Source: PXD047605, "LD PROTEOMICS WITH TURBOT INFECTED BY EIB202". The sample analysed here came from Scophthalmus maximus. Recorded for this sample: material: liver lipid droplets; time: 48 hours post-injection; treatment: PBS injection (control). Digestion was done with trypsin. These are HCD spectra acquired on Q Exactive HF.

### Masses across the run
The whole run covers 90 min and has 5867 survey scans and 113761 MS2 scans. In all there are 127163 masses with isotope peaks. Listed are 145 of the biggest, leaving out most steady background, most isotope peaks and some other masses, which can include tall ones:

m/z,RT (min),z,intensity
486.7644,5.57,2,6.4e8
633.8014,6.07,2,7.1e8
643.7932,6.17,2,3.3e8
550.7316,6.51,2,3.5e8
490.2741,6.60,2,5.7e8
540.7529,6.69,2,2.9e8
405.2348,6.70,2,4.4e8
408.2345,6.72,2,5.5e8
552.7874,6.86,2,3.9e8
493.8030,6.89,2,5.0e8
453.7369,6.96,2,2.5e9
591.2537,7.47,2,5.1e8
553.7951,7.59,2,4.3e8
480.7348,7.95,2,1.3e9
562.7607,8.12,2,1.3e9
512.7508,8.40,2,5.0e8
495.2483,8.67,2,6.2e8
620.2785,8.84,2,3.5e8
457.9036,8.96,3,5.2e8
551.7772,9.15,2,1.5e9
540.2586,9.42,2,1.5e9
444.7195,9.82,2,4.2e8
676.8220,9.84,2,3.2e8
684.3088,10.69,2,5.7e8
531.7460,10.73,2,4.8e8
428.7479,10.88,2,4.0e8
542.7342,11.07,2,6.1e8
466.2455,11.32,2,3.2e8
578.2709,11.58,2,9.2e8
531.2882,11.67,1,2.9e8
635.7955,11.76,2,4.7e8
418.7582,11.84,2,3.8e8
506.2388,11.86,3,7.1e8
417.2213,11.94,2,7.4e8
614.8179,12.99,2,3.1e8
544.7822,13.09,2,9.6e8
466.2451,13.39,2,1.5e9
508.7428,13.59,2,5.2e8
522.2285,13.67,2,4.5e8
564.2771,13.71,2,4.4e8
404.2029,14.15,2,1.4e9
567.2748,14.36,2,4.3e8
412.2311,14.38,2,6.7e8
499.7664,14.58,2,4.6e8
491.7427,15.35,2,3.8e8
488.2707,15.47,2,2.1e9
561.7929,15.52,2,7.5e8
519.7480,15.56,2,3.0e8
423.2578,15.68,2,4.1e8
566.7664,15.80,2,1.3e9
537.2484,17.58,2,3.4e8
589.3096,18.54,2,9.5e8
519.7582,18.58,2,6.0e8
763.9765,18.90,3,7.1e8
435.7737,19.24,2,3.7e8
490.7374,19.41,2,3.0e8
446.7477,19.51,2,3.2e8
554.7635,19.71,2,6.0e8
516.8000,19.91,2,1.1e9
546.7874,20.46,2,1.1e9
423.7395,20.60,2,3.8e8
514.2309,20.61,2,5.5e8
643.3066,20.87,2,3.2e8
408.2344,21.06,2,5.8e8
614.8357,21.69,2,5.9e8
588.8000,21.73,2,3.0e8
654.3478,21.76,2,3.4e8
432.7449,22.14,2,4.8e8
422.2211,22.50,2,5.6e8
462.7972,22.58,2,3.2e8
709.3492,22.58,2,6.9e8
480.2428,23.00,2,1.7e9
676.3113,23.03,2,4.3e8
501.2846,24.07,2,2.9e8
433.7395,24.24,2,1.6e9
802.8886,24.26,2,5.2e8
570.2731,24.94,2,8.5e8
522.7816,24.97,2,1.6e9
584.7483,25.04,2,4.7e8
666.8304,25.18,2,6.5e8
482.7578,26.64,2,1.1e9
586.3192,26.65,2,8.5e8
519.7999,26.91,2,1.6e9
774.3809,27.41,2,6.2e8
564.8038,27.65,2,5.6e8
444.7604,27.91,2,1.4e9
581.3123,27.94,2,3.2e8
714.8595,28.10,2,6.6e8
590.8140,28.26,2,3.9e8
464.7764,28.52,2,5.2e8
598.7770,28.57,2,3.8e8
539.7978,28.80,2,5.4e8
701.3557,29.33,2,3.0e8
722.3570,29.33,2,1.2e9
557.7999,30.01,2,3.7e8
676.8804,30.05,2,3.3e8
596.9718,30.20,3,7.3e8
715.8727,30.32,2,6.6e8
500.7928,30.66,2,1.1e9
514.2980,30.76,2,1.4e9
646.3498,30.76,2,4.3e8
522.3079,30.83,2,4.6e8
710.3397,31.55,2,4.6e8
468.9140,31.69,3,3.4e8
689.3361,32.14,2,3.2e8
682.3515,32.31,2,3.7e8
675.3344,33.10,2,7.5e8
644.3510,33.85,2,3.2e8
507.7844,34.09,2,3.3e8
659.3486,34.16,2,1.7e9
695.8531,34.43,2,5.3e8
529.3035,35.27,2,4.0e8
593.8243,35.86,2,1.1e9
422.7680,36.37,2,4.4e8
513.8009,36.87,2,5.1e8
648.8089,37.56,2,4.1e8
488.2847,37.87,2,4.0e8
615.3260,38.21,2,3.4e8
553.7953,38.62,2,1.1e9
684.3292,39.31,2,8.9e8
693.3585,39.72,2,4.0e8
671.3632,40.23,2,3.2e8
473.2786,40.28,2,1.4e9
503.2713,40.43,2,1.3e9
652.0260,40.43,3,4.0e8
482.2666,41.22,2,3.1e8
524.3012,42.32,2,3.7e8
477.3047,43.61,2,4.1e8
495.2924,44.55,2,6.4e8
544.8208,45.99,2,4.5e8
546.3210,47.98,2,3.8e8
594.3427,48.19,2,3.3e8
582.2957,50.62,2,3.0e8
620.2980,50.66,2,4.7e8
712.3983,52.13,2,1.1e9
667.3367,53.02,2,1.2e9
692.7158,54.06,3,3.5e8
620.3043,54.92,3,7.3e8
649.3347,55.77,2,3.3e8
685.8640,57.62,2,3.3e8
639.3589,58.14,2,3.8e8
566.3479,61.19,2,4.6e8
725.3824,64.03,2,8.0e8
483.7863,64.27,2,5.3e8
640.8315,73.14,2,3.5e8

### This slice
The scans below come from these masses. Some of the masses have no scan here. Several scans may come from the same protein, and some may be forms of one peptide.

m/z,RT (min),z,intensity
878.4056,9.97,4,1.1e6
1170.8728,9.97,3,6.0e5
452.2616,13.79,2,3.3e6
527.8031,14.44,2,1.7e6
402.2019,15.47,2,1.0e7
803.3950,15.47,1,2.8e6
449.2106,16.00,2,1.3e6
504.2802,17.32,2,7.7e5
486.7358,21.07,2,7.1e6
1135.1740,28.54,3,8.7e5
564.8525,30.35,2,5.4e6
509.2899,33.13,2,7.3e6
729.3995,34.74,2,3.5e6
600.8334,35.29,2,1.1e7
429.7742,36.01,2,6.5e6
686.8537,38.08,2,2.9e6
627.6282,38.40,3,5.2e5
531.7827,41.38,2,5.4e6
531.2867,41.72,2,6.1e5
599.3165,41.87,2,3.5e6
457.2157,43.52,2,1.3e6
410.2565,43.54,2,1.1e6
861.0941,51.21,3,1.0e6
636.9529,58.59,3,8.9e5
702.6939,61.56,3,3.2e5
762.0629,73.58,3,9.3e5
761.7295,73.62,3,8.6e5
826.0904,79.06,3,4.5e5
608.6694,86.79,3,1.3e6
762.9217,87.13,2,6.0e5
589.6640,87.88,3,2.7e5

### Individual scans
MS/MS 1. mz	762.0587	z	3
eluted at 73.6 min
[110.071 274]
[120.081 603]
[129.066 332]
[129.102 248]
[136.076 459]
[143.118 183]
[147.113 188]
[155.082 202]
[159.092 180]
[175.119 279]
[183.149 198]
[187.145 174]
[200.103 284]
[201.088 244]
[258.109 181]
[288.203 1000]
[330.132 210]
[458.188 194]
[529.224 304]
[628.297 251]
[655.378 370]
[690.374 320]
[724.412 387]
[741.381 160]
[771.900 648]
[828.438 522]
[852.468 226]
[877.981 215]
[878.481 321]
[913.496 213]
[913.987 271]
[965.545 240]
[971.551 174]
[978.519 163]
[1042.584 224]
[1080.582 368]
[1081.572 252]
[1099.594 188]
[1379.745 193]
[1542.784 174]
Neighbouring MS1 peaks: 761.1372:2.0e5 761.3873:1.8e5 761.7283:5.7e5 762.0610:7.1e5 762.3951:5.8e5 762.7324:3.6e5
Identified fragments: 175.12 y1 +R, 288.20 y2 +I, 724.41 y6, 852.47 y7 +Q, 965.55 y8 +L, 1080.58 y9 +D, 1379.75 y12 +ADI, 690.37 y12²⁺, 1542.78 y13 +Y, 771.90 y13²⁺, 828.44 y14²⁺ +I, 877.98 y15²⁺ +V, 913.50 y16²⁺ +A, 129.07 b2 +AG, 200.10 b3 +A, 458.19 b5 +EE, 529.22 b6 +A, 628.30 b7 +V, 741.38 b8 +I, 201.09 int. AE, 258.11 int. GAE, 330.13 int. AEE, 110.07 Imm-H, 136.08 Imm-Y, 878.48 y15²⁺ iso1
Leading candidate: AGAEEAVIYADIDLQHLADIR via the M+1 peak [99%]
Protein: TBC1 domain family member 23 (SMAX5B_007883, A0A2U9C5F1)

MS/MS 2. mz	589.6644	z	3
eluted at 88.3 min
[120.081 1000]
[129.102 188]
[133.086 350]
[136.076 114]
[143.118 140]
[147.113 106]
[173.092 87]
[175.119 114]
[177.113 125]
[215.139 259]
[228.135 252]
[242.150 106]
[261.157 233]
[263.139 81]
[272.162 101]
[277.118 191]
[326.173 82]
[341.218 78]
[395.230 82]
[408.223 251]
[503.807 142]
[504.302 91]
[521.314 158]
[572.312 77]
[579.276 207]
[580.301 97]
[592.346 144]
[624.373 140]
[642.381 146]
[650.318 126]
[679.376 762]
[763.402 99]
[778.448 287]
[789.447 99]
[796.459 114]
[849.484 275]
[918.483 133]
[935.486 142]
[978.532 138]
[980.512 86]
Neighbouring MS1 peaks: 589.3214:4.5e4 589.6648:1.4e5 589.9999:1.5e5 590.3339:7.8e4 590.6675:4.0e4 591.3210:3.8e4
Identified fragments: 147.11 y1 +K, 261.16 y2 +N, 408.22 y3 +F, 521.31 y4 +L, 592.35 y5 +A, 679.38 y6 +S, 778.45 y7 +V, 849.48 y8 +A, 978.53 y9 +E, 228.14 b2 +VQ, 341.22 b3 +L, 642.38 b6 +TSI, 789.45 b7 +F, 918.48 b8 +E, 129.10 y1-H2O, 624.37 b6-H2O, 215.14 int. LT, 242.15 int. QL, 272.16 int. SAL, 277.12 int. FE, 120.08 Imm-F
Leading candidate: VQLTSIFEAVSALFNK [99%]
Protein: Apolipoprotein AI (F2P81_017461, A0A2U9B5W9)

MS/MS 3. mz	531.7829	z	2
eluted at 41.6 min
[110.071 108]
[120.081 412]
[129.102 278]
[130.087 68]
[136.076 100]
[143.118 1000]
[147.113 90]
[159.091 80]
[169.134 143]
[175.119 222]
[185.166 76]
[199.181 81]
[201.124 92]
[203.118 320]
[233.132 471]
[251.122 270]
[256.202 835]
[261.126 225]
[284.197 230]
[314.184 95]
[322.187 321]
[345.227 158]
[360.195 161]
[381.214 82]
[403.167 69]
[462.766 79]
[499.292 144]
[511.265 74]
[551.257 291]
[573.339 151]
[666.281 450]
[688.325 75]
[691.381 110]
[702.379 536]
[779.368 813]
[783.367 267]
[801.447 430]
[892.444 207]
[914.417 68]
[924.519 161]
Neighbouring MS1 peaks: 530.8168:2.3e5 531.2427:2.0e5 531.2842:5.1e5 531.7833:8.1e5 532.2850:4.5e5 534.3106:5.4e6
Identified fragments: 175.12 y1 +R, 345.23 y3 +LG, 573.34 y5 +LD, 702.38 y6 +E, 801.45 y7 +V, 261.13 b2 +M(ox)L, 360.20 b3 +V, 233.13 a2
Leading candidate: M(ox)LVELDLGR via the M+1 peak [90%]
Protein: Citramalyl-CoA lyase, mitochondrial (F2P81_021414, A0A6A4S150)

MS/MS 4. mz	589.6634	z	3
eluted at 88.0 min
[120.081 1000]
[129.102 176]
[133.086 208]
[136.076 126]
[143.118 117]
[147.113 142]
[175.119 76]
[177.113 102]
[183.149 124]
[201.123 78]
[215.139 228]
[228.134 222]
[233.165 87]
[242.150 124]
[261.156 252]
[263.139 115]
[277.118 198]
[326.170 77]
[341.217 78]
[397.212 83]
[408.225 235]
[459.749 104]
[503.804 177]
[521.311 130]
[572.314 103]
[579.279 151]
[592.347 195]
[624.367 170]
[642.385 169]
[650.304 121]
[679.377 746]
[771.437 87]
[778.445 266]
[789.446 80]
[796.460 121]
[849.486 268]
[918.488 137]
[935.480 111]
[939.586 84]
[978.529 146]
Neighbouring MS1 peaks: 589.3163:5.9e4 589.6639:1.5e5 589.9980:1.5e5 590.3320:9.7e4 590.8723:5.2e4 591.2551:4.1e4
Same precursor as scan 2 and at about the same time. Recurring here: scan 2's y2, y3, y4, y5, y6, y7, y8 and y9.
Identified fragments: 147.11 y1 +K, 261.16 y2 +N, 408.23 y3 +F, 521.31 y4 +L, 592.35 y5 +A, 679.38 y6 +S, 778.45 y7 +V, 849.49 y8 +A, 978.53 y9 +E, 228.13 b2 +VQ, 341.22 b3 +L, 642.39 b6 +TSI, 789.45 b7 +F, 918.49 b8 +E, 129.10 y1-H2O, 624.37 b6-H2O, 771.44 b7-H2O, 201.12 int. SI, 215.14 int. LT, 242.15 int. QL, 277.12 int. FE, 120.08 Imm-F
Leading candidate: VQLTSIFEAVSALFNK [99%]
Protein: Apolipoprotein AI (F2P81_017461, A0A2U9B5W9)

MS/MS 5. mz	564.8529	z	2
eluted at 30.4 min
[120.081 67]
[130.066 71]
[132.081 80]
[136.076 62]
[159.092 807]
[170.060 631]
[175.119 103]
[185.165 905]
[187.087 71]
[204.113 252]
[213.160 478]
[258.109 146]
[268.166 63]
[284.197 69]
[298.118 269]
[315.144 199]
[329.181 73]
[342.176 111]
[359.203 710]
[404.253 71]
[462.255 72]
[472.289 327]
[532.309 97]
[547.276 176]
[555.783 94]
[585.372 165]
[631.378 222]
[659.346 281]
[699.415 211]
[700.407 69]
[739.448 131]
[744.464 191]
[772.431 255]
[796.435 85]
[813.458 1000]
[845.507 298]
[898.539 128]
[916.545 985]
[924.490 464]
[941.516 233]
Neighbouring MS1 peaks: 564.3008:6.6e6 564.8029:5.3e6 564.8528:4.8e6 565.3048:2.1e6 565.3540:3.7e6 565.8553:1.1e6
Identified fragments: 404.25 y4, 532.31 y5 +Q, 631.38 y6 +V, 744.46 y7 +L, 845.51 y8 +T, 916.55 y9 +A, 213.16 b2 +VI, 284.20 b3 +A, 898.54 y9-H2O, 185.17 a2
Leading candidate: VIATLVQGTVK [99%]
Protein: CSD domain-containing protein (F2P81_018344, A0A6A4S9J6)
Probable co-eluting peptide: WQNNLLPSR [z=2] - 175.12 y1, 315.14 b2, 359.20 y3, 472.29 y4, 585.37 y5, 699.42 y6, 813.46 y7, 941.52 y8

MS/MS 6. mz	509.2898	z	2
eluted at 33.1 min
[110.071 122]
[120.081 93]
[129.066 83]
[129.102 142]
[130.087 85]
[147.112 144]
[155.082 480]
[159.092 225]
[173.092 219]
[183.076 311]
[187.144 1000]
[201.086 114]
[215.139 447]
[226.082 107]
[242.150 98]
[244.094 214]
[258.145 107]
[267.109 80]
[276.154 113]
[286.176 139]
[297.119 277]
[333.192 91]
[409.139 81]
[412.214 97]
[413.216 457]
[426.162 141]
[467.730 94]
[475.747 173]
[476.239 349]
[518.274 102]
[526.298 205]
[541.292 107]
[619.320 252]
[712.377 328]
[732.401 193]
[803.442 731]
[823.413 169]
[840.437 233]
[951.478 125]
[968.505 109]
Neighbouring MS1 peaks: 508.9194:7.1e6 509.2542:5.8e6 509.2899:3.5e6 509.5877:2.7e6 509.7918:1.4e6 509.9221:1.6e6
Identified fragments: 147.11 y1 +K, 333.19 y2 +W, 518.27 y4 +GQ, 619.32 y5 +T, 732.40 y6 +L, 803.44 y7 +A, 215.14 b2 +TL, 286.18 b3 +A, 129.10 y1-H2O, 130.09 y1-NH3, 187.14 a2, 159.09 Imm-W
Leading candidate: TLALTGQWK [99%]
Protein: Deoxyribose-phosphate aldolase (SMAX5B_004403, A0A2U9BB25)
Probable co-eluting peptide: EANELQQWIHEK [z=3] - 201.09 b2, 276.15 y2, 413.22 y3, 526.30 y4, 712.38 y5, 840.44 y6

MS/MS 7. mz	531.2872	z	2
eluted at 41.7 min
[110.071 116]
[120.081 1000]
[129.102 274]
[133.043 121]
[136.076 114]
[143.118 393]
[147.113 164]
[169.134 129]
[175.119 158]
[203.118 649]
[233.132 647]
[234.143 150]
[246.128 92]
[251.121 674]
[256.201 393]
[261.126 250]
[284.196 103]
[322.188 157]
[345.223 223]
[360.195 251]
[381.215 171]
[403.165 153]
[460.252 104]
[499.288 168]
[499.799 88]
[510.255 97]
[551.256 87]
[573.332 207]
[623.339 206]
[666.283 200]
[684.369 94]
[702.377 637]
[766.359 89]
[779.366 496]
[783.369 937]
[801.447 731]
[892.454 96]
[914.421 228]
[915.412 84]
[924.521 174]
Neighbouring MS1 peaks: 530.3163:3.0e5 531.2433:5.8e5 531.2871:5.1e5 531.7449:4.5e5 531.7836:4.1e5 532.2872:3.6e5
Identified fragments: 175.12 y1 +R, 345.22 y3 +LG, 460.25 y4 +D, 573.33 y5 +L, 702.38 y6 +E, 801.45 y7 +V, 261.13 b2 +M(ox)L, 360.20 b3 +V, 684.37 y6-H2O, 233.13 a2, 499.29 precursor-CH4SO²⁺
Leading candidate: M(ox)LVELDLGR [99%]
Protein: Citramalyl-CoA lyase, mitochondrial (F2P81_021414, A0A6A4S150)
Probable co-eluting peptide: FMC(cam)LEFSK [z=2] - 147.11 y1, 234.14 y2, 381.22 y3, 510.26 y4, 623.34 y5, 783.37 y6

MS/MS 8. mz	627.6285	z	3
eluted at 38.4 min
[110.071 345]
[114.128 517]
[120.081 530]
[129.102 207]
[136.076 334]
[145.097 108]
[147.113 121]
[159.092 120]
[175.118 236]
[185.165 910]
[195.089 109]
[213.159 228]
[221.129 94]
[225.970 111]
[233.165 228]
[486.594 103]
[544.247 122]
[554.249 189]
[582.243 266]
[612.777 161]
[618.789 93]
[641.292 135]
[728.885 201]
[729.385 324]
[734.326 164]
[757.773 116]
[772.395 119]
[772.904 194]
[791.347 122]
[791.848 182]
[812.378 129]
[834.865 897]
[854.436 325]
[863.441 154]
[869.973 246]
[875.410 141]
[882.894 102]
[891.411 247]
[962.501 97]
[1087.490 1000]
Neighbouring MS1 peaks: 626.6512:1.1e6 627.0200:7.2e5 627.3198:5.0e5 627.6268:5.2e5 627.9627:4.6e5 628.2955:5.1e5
Identified fragments: 175.12 y1 +R, 875.41 y6, 1087.49 y8 +PD, 544.25 y8²⁺, 612.78 y9²⁺ +H, 641.29 y10²⁺ +G, 734.33 y11²⁺ +W, 791.35 y12²⁺ +N, 834.87 y13²⁺ +S, 891.41 y14²⁺ +L, 213.16 b2 +VL, 882.89 y14-NH3²⁺, 185.17 a2, 195.09 int. GH, 110.07 Imm-H, 136.08 Imm-Y, 159.09 Imm-W, 791.85 y12²⁺ iso1
Leading candidate: VLSNWGHPDYTC(cam)LYR [99%]
Protein: SUN domain-containing protein (sun1b, A0A8D3AYZ7)

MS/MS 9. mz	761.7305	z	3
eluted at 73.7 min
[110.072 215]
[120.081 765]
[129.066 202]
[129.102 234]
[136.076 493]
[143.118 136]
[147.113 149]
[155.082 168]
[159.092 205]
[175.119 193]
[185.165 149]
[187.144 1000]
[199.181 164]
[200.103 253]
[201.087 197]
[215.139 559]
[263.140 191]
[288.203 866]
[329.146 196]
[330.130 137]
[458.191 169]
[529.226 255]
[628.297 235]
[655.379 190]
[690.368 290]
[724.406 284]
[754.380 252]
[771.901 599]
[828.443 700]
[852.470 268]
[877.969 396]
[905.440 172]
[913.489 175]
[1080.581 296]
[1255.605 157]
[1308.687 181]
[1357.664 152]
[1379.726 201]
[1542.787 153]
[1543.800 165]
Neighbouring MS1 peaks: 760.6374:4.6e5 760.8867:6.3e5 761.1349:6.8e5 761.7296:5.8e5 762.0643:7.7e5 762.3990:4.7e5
Identified fragments: 175.12 y1 +R, 288.20 y2 +I, 724.41 y6, 852.47 y7 +Q, 1080.58 y9 +DL, 1308.69 y11 +DI, 1379.73 y12 +A, 690.37 y12²⁺, 1542.79 y13 +Y, 771.90 y13²⁺, 828.44 y14²⁺ +I, 877.97 y15²⁺ +V, 913.49 y16²⁺ +A, 129.07 b2 +AG, 200.10 b3 +A, 329.15 b4 +E, 458.19 b5 +E, 529.23 b6 +A, 628.30 b7 +V, 201.09 int. AE, 330.13 int. AEE, 110.07 Imm-H, 136.08 Imm-Y, 1543.80 y13 iso1
Leading candidate: AGAEEAVIYADIDLQHLADIR [90%]
Protein: TBC1 domain family member 23 (SMAX5B_007883, A0A2U9C5F1)

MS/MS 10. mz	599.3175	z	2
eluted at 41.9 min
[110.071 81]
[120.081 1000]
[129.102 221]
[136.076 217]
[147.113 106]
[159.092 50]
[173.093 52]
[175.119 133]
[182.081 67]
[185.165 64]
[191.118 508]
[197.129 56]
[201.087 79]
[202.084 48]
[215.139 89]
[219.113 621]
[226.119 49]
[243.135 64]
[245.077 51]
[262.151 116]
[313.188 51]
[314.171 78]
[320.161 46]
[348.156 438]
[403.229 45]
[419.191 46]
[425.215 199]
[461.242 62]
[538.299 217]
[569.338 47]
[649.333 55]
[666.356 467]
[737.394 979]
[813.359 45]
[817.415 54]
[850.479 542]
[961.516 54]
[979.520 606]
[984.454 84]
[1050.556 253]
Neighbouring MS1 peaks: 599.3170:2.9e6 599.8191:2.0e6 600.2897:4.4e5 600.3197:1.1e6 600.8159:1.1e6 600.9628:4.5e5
Identified fragments: 175.12 y1 +R, 262.15 y2 +S, 425.22 y3 +Y, 538.30 y4 +L, 666.36 y5 +Q, 737.39 y6 +A, 850.48 y7 +L, 979.52 y8 +E, 1050.56 y9 +A, 219.11 b2 +FA, 348.16 b3 +E, 461.24 b4 +L, 649.33 y5-NH3, 961.52 y8-H2O, 191.12 a2, 320.16 a3, 173.09 int. AE-CO, 201.09 int. AE, 215.14 int. EL-CO, 243.14 int. EL, 313.19 int. LAQ, 314.17 int. AEL, 120.08 Imm-F, 136.08 Imm-Y
Leading candidate: FAELAQLYSR [99%]
Protein: TBC1 domain family member 23 (SMAX5B_007883, A0A2U9C5F1)

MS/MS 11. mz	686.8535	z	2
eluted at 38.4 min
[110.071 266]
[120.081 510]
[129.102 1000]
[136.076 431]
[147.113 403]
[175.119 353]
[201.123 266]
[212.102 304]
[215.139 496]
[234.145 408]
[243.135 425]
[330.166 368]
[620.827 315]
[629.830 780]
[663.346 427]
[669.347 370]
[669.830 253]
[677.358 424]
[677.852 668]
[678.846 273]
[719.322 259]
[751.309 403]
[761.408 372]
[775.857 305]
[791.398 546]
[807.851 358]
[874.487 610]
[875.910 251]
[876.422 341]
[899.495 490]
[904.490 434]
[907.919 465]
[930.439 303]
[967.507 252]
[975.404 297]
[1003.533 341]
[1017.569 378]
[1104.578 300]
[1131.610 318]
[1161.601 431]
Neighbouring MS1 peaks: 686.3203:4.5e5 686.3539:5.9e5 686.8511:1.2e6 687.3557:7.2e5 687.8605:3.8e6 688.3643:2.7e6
Identified fragments: 147.11 y1 +K, 234.15 y2 +S, 761.41 y7, 874.49 y8 +L, 1003.53 y9 +E, 1104.58 y10 +T, 1161.60 y11 +G, 629.83 y12²⁺ +P, 212.10 b2 +NP, 129.10 y1-H2O, 620.83 y12-H2O²⁺, 677.85 precursor-H2O²⁺
Leading candidate: NPGTELDLDAISK [99%]
Protein: Deoxyribose-phosphate aldolase (SMAX5B_004403, A0A2U9BB25)

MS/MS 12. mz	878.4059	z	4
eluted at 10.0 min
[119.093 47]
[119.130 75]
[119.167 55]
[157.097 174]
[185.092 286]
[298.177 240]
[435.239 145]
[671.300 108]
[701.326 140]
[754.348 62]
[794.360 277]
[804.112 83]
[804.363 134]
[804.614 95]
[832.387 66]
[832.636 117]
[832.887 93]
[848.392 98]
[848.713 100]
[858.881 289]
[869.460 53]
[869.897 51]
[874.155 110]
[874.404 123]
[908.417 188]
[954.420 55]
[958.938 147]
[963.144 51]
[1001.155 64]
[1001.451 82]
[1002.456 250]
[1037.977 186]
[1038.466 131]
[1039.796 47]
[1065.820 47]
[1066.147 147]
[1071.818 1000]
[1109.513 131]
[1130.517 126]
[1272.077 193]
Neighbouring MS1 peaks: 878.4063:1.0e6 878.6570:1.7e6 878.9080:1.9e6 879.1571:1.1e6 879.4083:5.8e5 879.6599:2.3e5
Identified fragments: 869.46 y7, 435.24 y7²⁺, 701.33 y13²⁺, 794.36 y15²⁺ +GE, 858.88 y16²⁺ +E, 908.42 y17²⁺ +V, 958.94 y18²⁺ +T, 1002.46 y19²⁺ +S, 1037.98 y20²⁺ +A, 1130.52 y22²⁺ +GQ, 1272.08 y25²⁺ +PAD, 1071.82 y31³⁺, 804.11 y31⁴⁺, 1109.51 y32³⁺ +L, 832.39 y32⁴⁺, 185.09 b2 +SP, 298.18 b3 +L, 754.35 b15²⁺, 848.39 b17²⁺ +ST, 157.10 a2, 874.16 precursor-NH3⁴⁺, 671.30 int. PDDQSK, 804.36 y31⁴⁺ iso1, 804.61 y31⁴⁺ iso2, 832.64 y32⁴⁺ iso1, 832.89 y32⁴⁺ iso2, 874.40 precursor-NH3⁴⁺ iso1
Leading candidate: SPLPDDQSKPADGQASTVEGEGSGESDGQRPQQR [90%]
Protein: CSD domain-containing protein (F2P81_018344, A0A6A4S9J6)

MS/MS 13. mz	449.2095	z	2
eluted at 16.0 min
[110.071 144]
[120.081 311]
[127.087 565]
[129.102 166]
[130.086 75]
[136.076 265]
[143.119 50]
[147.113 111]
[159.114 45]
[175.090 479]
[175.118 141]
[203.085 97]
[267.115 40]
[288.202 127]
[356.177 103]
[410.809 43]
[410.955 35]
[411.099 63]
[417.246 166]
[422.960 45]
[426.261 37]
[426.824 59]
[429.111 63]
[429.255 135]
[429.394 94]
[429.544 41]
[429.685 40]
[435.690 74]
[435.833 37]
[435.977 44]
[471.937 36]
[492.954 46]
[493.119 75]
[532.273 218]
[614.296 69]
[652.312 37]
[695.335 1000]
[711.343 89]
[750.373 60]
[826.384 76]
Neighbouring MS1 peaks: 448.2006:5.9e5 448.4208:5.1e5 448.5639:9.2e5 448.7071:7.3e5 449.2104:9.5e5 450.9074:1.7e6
Identified fragments: 175.12 y1 +R, 288.20 y2 +I, 417.25 y3 +E, 532.27 y4 +D, 695.34 y5 +Y, 826.38 y6 +M, 203.09 b2 +AM, 175.09 a2, 136.08 Imm-Y
Leading candidate: AMYDEIR [99%]
Protein: Deoxyribose-phosphate aldolase (SMAX5B_004403, A0A2U9BB25)

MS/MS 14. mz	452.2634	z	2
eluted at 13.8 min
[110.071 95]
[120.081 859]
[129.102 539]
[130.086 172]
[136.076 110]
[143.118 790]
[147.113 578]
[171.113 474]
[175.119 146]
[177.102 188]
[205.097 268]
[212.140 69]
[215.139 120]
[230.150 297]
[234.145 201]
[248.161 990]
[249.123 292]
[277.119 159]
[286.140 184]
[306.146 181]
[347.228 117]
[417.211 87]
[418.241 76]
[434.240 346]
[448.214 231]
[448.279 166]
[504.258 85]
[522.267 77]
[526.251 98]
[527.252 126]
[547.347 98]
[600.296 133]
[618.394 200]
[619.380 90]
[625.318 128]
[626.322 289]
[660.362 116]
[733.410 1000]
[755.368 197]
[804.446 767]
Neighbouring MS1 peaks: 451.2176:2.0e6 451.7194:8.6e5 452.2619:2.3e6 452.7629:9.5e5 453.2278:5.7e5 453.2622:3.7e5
Identified fragments: 147.11 y1 +K, 347.23 y3 +SL, 448.28 y4 +T, 547.35 y5 +V, 733.41 y7 +DA, 804.45 y8 +A, 171.11 b2 +VA, 286.14 b3 +D, 129.10 y1-H2O, 130.09 y1-NH3, 143.12 a2
Leading candidate: VADAVTSLK [99%]
Protein: Deoxyribose-phosphate aldolase (SMAX5B_004403, A0A2U9BB25)

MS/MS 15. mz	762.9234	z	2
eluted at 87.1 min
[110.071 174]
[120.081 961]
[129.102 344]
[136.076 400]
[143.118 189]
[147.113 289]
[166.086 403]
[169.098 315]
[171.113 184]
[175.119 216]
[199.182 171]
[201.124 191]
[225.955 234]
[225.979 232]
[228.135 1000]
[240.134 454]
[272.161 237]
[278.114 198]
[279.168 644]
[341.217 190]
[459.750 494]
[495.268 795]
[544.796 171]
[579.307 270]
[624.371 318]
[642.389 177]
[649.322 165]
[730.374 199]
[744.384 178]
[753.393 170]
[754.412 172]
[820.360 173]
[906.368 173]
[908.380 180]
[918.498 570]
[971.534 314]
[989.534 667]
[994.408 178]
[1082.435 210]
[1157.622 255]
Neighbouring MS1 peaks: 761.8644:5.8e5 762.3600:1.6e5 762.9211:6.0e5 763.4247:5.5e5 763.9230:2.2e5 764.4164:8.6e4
Against scan 4, this peptide measures about 242.14 Da lighter. Recurring here: that scan's b2, b3, b6 and b8. Shifted by that mass: scan 4's y3 to 166.09 (y1 here), y4 to 279.17 (y2 here).
Identified fragments: 166.09 y1 +F, 279.17 y2 +L, 228.14 b2 +VQ, 341.22 b3 +L, 642.39 b6 +TSI, 918.50 b8 +FE, 989.53 b9 +A, 624.37 b6-H2O, 971.53 b9-H2O, 1157.62 b11-H2O, 754.41 precursor-NH3²⁺, 143.12 int. AV-CO, 171.11 int. AV, 201.12 int. SI, 272.16 int. SAL, 120.08 Imm-F
Leading candidate: VQLTSIFEAVSALF [99%]
Protein: Apolipoprotein AI (F2P81_017461, A0A2U9B5W9)

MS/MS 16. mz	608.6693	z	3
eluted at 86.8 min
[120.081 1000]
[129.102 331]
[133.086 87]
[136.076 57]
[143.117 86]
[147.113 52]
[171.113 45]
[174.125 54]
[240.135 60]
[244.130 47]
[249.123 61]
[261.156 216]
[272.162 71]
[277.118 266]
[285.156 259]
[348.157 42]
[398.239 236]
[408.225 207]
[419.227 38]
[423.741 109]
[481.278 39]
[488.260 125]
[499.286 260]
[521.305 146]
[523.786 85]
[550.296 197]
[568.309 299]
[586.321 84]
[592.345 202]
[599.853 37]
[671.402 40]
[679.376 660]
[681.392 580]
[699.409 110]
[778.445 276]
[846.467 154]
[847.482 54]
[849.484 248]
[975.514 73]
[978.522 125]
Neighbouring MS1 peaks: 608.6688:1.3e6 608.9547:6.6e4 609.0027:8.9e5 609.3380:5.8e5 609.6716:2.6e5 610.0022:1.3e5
Compared with scan 2, this peptide measures about 57.01 Da heavier. The peaks in common include scan 2's y2, y3, y4, y5, y6, y7, y8 and y9. Moved by the same mass: scan 2's b2 to 285.16, b3 to 398.24, b6 to 699.41, b7 to 846.47, b8 to 975.51.
Identified fragments: 147.11 y1 +K, 261.16 y2 +N, 408.23 y3 +F, 521.31 y4 +L, 592.35 y5 +A, 679.38 y6 +S, 778.45 y7 +V, 849.48 y8 +A, 978.52 y9 +E, 285.16 b2 +(cam)-VQ, 398.24 b3 +L, 499.29 b4 +T, 586.32 b5 +S, 699.41 b6 +I, 846.47 b7 +F, 975.51 b8 +E, 244.13 y2-NH3, 481.28 b4-H2O, 568.31 b5-H2O, 681.39 b6-H2O, 129.10 a1, 143.12 int. AV-CO, 171.11 int. AV, 249.12 int. FE-CO, 272.16 int. SAL, 277.12 int. FE, 348.16 int. FEA, 419.23 int. SALF, 120.08 Imm-F
Leading candidate: (cam)-VQLTSIFEAVSALFNK [70%]
Protein: Apolipoprotein AI (F2P81_017461, A0A2U9B5W9), if the peptide is right

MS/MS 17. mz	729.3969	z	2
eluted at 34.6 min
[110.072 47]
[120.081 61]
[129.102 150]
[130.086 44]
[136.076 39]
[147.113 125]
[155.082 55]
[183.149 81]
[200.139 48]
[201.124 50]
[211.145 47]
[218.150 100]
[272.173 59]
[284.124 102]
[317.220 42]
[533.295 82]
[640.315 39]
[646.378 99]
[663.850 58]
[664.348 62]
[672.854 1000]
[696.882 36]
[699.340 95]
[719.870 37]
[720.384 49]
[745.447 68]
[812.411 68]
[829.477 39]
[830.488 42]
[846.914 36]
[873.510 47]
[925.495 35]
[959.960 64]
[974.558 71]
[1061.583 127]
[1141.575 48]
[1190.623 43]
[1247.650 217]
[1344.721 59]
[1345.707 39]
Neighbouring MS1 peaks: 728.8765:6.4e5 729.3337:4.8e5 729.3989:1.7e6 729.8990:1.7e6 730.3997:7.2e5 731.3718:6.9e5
Identified fragments: 147.11 y1 +K, 218.15 y2 +A, 317.22 y3 +V, 533.30 y5 +SE, 646.38 y6 +L, 745.45 y7 +V, 873.51 y8 +Q, 974.56 y9 +T, 1061.58 y10 +S, 1190.62 y11 +E, 1247.65 y12 +G, 1344.72 y13 +P, 672.85 y13²⁺, 211.15 b2 +IP, 812.41 b8, 925.50 b9 +L, 1141.58 b11 +SE, 129.10 y1-H2O, 130.09 y1-NH3, 200.14 y2-H2O, 201.12 y2-NH3, 663.85 y13-H2O²⁺, 664.35 y13-NH3²⁺, 183.15 a2, 720.38 precursor-H2O²⁺, 155.08 int. PG, 284.12 int. PGE
Leading candidate: IPGESTQVLSEVAK [99%]
Protein: TBC1 domain family member 23 (SMAX5B_007883, A0A2U9C5F1)

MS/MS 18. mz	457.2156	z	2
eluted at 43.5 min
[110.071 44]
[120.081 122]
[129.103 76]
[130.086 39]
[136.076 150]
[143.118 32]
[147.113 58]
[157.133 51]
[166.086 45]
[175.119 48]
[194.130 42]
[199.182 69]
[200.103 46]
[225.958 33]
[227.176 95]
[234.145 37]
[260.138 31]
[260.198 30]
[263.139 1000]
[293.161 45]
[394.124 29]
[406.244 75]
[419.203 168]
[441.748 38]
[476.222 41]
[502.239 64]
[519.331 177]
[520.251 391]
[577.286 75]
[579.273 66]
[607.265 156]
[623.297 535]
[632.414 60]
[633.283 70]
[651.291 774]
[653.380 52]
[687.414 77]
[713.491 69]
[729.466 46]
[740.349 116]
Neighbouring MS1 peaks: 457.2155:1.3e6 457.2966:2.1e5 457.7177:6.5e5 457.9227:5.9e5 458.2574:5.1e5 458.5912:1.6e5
Identified fragments: -
Leading candidate: none found

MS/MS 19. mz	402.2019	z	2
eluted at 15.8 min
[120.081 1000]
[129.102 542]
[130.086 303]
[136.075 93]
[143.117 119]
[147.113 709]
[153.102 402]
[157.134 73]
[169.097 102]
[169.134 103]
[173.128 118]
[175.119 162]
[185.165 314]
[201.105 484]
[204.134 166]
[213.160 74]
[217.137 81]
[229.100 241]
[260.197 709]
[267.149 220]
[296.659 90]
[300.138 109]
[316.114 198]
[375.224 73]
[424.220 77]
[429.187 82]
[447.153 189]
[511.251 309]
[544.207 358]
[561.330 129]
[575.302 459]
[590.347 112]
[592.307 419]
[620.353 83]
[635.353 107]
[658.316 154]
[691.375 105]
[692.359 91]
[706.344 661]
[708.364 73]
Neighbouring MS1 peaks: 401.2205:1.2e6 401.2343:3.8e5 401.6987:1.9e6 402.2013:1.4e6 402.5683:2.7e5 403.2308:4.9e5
Identified fragments: 147.11 y1 +K, 260.20 y2 +I, 375.22 y3 +D, 575.30 y5 +AE, 706.34 y6 +M, 229.10 b2 +PM, 300.14 b3 +A, 544.21 b5 +ED, 129.10 y1-H2O, 130.09 y1-NH3, 201.11 a2, 316.11 int. AED, 447.15 int. MAED
Leading candidate: PMAEDIK [99%]
Protein: Apolipoprotein AI (F2P81_017461, A0A2U9B5W9)

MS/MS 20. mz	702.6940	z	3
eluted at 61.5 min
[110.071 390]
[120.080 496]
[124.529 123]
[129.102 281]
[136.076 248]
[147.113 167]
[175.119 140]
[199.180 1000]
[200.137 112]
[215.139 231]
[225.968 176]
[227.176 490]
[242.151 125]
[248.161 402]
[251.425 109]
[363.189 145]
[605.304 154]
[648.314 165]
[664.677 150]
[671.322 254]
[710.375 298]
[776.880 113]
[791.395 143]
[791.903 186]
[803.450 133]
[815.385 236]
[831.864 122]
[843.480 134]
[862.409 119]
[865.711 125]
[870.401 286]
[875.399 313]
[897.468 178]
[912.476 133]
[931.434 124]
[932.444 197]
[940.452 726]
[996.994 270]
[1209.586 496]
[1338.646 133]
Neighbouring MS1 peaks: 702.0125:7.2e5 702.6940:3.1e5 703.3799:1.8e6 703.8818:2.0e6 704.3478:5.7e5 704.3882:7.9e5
Identified fragments: 147.11 y1 +K, 248.16 y2 +T, 363.19 y3 +D, 710.38 y6 +SFL, 870.40 y7 +C(cam), 1209.59 y10 +PEL, 940.45 y15²⁺, 996.99 y16²⁺ +L, 227.18 b2 +LL, 129.10 y1-H2O, 875.40 y14-NH3²⁺, 199.18 a2, 242.15 int. LQ, 110.07 Imm-H, 120.08 Imm-F, 136.08 Imm-Y
Leading candidate: LLLQYHEPELC(cam)SFLDTK [99%]
Protein: TBC1 domain family member 23 (SMAX5B_007883, A0A2U9C5F1)

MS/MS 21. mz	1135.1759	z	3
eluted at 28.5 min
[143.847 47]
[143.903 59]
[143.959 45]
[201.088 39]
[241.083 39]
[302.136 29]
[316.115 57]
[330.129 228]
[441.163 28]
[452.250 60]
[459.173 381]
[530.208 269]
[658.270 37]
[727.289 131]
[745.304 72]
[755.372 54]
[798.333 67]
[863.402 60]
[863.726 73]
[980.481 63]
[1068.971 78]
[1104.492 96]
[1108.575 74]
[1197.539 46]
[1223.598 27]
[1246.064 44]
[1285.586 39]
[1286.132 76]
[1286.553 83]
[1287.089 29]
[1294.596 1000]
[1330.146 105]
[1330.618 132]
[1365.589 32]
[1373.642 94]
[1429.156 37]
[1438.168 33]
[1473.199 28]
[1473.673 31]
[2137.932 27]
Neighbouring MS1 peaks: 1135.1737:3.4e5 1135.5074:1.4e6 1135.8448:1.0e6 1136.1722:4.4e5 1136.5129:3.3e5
Identified fragments: 755.37 y6, 980.48 y8 +PQ, 1108.58 y9 +K, 1223.60 y10 +D, 1068.97 y18²⁺, 1104.49 y19²⁺ +A, 1197.54 y21²⁺ +SV, 1246.06 y22²⁺ +P, 1294.60 y23²⁺ +P, 1373.64 y25²⁺ +SA, 330.13 b3 +(ac)-TDA, 459.17 b4 +E, 530.21 b5 +A, 658.27 b6 +Q, 745.30 b7 +S, 1285.59 y23-H2O²⁺, 1429.16 y26-NH3²⁺, 241.08 b2-H2O, 441.16 b4-H2O, 727.29 b7-H2O, 798.33 b8-H2O, 302.14 a3, 201.09 int. AE, 316.12 int. DAE, 452.25 int. PPSVA
Leading candidate: (ac)-TDAEAQSAPPSVAPVEEDNDDDKPQPEQPER [90%]
Protein: CSD domain-containing protein (F2P81_018344, A0A6A4S9J6)

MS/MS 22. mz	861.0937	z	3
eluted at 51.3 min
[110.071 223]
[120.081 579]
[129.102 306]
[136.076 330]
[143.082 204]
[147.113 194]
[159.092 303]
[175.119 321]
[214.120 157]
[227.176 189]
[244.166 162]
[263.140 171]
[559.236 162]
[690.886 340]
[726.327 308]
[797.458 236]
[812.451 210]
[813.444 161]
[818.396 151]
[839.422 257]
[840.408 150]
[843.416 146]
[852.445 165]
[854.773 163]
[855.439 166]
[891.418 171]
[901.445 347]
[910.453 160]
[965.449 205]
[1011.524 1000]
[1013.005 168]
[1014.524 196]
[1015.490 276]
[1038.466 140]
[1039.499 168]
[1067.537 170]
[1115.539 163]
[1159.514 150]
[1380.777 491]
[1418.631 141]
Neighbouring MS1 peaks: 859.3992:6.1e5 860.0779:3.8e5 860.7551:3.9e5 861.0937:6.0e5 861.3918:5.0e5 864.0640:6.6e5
Identified fragments: 175.12 y1 +R, 1380.78 y13, 690.89 y13²⁺, 812.45 y16²⁺ +GSV, 1011.52 y20²⁺, 143.08 b2 +AA, 214.12 b3 +A, 559.24 b6 +SEE, 1067.54 y21-NH3²⁺, 110.07 Imm-H, 120.08 Imm-F
Leading candidate: AAASEEPDADGSVPFGHLQGTVVGLR via the M+1 peak [60%]
Protein: Putative helicase-like transcription factor (SMAX5B_021975, A0A2U9CI09), if the peptide is right

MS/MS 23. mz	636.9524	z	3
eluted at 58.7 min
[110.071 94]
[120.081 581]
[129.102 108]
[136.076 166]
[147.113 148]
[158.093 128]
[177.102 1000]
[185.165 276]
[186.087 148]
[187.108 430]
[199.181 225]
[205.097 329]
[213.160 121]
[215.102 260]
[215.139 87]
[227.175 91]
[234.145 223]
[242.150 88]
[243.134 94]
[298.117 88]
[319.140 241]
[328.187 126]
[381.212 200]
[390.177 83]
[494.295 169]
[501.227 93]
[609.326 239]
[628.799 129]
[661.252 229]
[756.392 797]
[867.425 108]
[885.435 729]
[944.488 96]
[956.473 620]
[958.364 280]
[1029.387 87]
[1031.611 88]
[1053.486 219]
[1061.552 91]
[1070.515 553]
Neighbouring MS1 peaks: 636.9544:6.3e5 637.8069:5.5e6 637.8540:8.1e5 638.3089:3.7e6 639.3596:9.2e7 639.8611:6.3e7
Identified fragments: -
Leading candidate: unknown
Several fragments fit a peptide of similar m/z: GFNAEFDLFSK [z=2] - 147.11 y1, 205.10 b2, 234.15 y2, 319.14 b3, 381.21 y3, 390.18 b4, 494.30 y4, 609.33 y5, 756.39 y6, 885.44 y7, 956.47 y8, 1070.52 y9

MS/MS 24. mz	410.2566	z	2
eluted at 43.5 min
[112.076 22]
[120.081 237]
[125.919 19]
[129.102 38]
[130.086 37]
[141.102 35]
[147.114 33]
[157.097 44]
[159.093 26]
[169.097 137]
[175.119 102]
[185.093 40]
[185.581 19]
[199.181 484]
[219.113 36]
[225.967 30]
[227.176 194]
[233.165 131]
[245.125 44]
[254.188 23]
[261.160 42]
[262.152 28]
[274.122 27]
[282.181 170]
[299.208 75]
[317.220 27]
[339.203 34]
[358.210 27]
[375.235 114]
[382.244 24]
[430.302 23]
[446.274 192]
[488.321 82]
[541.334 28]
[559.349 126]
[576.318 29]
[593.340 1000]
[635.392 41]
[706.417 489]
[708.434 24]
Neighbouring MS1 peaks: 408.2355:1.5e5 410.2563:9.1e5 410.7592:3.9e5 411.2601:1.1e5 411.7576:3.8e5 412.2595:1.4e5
Identified fragments: 175.12 y1 +R, 262.15 y2 +S, 375.24 y3 +L, 446.27 y4 +A, 593.34 y5 +F, 706.42 y6 +L, 227.18 b2 +IL, 245.13 y2-NH3, 358.21 y3-NH3, 576.32 y5-NH3, 199.18 a2, 219.11 int. FA, 233.17 int. LF-CO, 261.16 int. LF, 120.08 Imm-F
Leading candidate: ILFALSR [99%]
Protein: Peroxisomal membrane protein 4 (pxmp4, A0A2U9BES6)

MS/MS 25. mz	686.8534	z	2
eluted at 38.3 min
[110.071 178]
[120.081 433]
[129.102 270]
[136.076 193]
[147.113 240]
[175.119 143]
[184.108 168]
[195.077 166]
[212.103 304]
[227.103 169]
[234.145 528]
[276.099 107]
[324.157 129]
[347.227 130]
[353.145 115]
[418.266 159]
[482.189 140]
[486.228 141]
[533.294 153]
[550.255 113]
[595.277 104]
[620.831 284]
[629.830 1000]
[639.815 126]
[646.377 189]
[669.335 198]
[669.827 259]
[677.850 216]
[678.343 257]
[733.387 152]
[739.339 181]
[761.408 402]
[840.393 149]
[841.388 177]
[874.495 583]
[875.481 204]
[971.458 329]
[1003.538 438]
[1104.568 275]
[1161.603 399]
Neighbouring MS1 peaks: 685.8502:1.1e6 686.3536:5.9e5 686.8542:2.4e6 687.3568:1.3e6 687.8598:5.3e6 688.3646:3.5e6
Same precursor as scan 11 and at about the same time. Recurring here: that scan's b2, y1, y2, y7, y8, y9, y11 and y12²⁺.
Identified fragments: 147.11 y1 +K, 234.15 y2 +S, 347.23 y3 +I, 418.27 y4 +A, 533.29 y5 +D, 646.38 y6 +L, 761.41 y7 +D, 874.50 y8 +L, 1003.54 y9 +E, 1161.60 y11 +GT, 629.83 y12²⁺ +P, 212.10 b2 +NP, 129.10 y1-H2O, 620.83 y12-H2O²⁺, 195.08 b2-NH3, 353.15 b4-NH3, 482.19 b5-NH3, 595.28 b6-NH3, 184.11 a2, 677.85 precursor-H2O²⁺, 678.34 precursor-NH3²⁺
Leading candidate: NPGTELDLDAISK [99%]
Protein: Deoxyribose-phosphate aldolase (SMAX5B_004403, A0A2U9BB25)

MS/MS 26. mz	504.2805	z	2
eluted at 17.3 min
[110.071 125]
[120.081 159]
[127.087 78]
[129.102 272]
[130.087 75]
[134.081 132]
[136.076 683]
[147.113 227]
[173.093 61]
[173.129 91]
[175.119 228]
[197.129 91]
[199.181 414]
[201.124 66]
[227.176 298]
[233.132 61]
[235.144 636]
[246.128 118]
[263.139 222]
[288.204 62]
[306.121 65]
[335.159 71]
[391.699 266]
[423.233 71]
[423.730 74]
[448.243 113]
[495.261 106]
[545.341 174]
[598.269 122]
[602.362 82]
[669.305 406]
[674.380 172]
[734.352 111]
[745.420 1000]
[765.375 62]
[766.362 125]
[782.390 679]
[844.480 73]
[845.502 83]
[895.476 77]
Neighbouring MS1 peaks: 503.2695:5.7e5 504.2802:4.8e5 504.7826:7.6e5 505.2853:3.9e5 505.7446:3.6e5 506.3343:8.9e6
Identified fragments: 175.12 y1 +R, 288.20 y2 +L, 545.34 y5 +GTV, 674.38 y6 +E, 745.42 y7 +A, 263.14 b2 +YV, 235.14 a2, 173.13 int. TV-CO, 201.12 int. TV, 136.08 Imm-Y
Leading candidate: YVAEGTVLR [99%]
Protein: Putative helicase-like transcription factor (SMAX5B_021975, A0A2U9CI09)

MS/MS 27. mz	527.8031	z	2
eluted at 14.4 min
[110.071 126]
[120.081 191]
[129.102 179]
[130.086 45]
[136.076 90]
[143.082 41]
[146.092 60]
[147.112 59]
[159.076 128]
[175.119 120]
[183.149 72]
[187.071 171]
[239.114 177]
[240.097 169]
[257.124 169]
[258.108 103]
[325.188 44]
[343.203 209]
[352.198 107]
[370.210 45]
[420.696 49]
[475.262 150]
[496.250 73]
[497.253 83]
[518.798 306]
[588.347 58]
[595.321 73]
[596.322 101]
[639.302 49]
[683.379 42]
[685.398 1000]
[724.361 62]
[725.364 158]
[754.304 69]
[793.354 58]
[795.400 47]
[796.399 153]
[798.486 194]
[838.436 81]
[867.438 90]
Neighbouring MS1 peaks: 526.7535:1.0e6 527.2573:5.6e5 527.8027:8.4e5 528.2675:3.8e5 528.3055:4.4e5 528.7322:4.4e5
Identified fragments: 175.12 y1 +R, 475.26 y4 +TAQ, 588.35 y5 +I, 685.40 y6 +P, 343.20 y6²⁺, 798.49 y7 +I, 257.12 b2 +QQ, 370.21 b3 +I, 239.11 b2-H2O, 240.10 b2-NH3, 352.20 b3-H2O, 518.80 precursor-H2O²⁺
Leading candidate: QQIPITAQR [99%]
Protein: TBC1 domain family member 23 (SMAX5B_007883, A0A2U9C5F1)

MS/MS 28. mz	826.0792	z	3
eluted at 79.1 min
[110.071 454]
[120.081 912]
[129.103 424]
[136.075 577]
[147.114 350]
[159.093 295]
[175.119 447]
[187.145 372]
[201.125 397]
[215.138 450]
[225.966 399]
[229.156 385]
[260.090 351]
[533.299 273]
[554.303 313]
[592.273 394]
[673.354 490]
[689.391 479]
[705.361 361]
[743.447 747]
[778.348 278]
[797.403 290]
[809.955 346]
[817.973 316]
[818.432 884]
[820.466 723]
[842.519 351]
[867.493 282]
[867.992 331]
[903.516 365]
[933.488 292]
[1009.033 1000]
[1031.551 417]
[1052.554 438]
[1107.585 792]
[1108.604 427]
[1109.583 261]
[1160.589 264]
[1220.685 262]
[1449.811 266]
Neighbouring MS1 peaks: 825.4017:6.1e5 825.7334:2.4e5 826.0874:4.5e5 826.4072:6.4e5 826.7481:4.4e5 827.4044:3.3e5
Identified fragments: 175.12 y1 +R, 554.30 y9²⁺, 1220.69 y10 +L, 809.96 y14²⁺, 1009.03 y17²⁺ +PWD, 1052.55 y18²⁺ +S, 260.09 b3 +GDS, 110.07 Imm-H, 159.09 Imm-W
Leading candidate: GDSLSPWDGILDLPEQTLIHNR [90%]
Protein: TBC1 domain family member 23 (SMAX5B_007883, A0A2U9C5F1)
Probable co-eluting peptide: LTDDFADLQGQLENVEGVLSDAK [z=3] - 147.11 y1, 533.30 y5, 689.39 y7, 818.43 y8, 1031.55 y10, 1160.59 y11

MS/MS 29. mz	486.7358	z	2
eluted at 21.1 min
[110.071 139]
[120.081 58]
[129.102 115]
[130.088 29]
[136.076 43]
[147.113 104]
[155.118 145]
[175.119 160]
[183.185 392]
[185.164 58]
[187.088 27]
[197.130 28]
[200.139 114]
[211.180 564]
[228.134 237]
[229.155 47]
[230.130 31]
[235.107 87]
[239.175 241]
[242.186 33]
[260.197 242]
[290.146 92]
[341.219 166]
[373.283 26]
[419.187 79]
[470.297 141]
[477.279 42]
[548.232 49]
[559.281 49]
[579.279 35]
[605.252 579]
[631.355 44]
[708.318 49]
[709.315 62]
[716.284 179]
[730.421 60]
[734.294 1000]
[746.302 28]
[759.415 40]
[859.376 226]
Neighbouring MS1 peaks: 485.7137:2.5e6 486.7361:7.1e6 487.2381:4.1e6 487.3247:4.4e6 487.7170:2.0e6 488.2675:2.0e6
Identified fragments: -
Leading candidate: none found

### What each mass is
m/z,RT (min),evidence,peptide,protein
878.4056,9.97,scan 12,SPLPDDQSKPADGQASTVEGEGSGESDGQRPQQR,CSD domain-containing protein (A0A6A4S9J6)
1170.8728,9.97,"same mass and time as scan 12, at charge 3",SPLPDDQSKPADGQASTVEGEGSGESDGQRPQQR,CSD domain-containing protein (A0A6A4S9J6)
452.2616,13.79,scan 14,VADAVTSLK,Deoxyribose-phosphate aldolase (A0A2U9BB25)
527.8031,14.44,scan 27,QQIPITAQR,TBC1 domain family member 23 (A0A2U9C5F1)
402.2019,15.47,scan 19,PMAEDIK,Apolipoprotein AI (A0A2U9B5W9)
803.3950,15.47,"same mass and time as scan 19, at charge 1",PMAEDIK,Apolipoprotein AI (A0A2U9B5W9)
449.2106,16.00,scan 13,AMYDEIR,Deoxyribose-phosphate aldolase (A0A2U9BB25)
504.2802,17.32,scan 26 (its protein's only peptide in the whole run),YVAEGTVLR,Putative helicase-like transcription factor (A0A2U9CI09) (rests on one peptide)
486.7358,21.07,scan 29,unassigned,-
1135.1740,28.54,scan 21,(ac)-TDAEAQSAPPSVAPVEEDNDDDKPQPEQPER,CSD domain-containing protein (A0A6A4S9J6)
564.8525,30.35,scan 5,VIATLVQGTVK,CSD domain-containing protein (A0A6A4S9J6)
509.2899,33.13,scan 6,TLALTGQWK,Deoxyribose-phosphate aldolase (A0A2U9BB25)
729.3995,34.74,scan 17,IPGESTQVLSEVAK,TBC1 domain family member 23 (A0A2U9C5F1)
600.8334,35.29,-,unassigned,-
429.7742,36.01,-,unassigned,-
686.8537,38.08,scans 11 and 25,NPGTELDLDAISK,Deoxyribose-phosphate aldolase (A0A2U9BB25)
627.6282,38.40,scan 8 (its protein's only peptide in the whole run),VLSNWGHPDYTC(cam)LYR,sun1b (rests on one peptide)
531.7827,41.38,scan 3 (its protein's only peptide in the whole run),M(ox)LVELDLGR via the M+1 peak,"Citramalyl-CoA lyase, mitochondrial (A0A6A4S150) (rests on one peptide)"
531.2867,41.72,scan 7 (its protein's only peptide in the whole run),M(ox)LVELDLGR,"Citramalyl-CoA lyase, mitochondrial (A0A6A4S150) (rests on one peptide)"
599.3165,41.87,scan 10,FAELAQLYSR,TBC1 domain family member 23 (A0A2U9C5F1)
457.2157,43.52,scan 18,unassigned,-
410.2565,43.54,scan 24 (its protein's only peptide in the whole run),ILFALSR,pxmp4 (rests on one peptide)
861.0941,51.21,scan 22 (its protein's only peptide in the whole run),AAASEEPDADGSVPFGHLQGTVVGLR via the M+1 peak (uncertain),"Putative helicase-like transcription factor (A0A2U9CI09), if the peptide is right (rests on one peptide)"
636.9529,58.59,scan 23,unassigned,-
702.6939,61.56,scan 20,LLLQYHEPELC(cam)SFLDTK,TBC1 domain family member 23 (A0A2U9C5F1)
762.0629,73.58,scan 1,AGAEEAVIYADIDLQHLADIR via the M+1 peak,TBC1 domain family member 23 (A0A2U9C5F1)
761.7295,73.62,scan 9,AGAEEAVIYADIDLQHLADIR,TBC1 domain family member 23 (A0A2U9C5F1)
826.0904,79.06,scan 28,GDSLSPWDGILDLPEQTLIHNR,TBC1 domain family member 23 (A0A2U9C5F1)
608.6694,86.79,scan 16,(cam)-VQLTSIFEAVSALFNK (uncertain),"Apolipoprotein AI (A0A2U9B5W9), if the peptide is right"
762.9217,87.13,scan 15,VQLTSIFEAVSALF,Apolipoprotein AI (A0A2U9B5W9)
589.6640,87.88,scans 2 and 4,VQLTSIFEAVSALFNK,Apolipoprotein AI (A0A2U9B5W9)

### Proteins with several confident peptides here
- Scans 1, 9, 10, 17, 20, 27 and 28: 6 peptides of TBC1 domain family member 23 (SMAX5B_007883, A0A2U9C5F1). These scans cover residues 82-103, 191-207, 762-775, 859-868 and 936-965 of its 980 residues.
- Scans 2, 4, 15 and 19: 3 peptides of Apolipoprotein AI (F2P81_017461, A0A2U9B5W9). These scans cover residues 240-262 of its 263 residues. Scan 16 may belong here too.
- Scans 5, 12 and 21: 3 peptides of CSD domain-containing protein (F2P81_018344, A0A6A4S9J6). These scans cover residues 2-32, 34-44 and 133-166 of its 327 residues.
- Scans 6, 11, 13, 14 and 25: 4 peptides of Deoxyribose-phosphate aldolase (SMAX5B_004403, A0A2U9BB25). These scans cover residues 5-17, 106-114 and 161-176 of its 318 residues.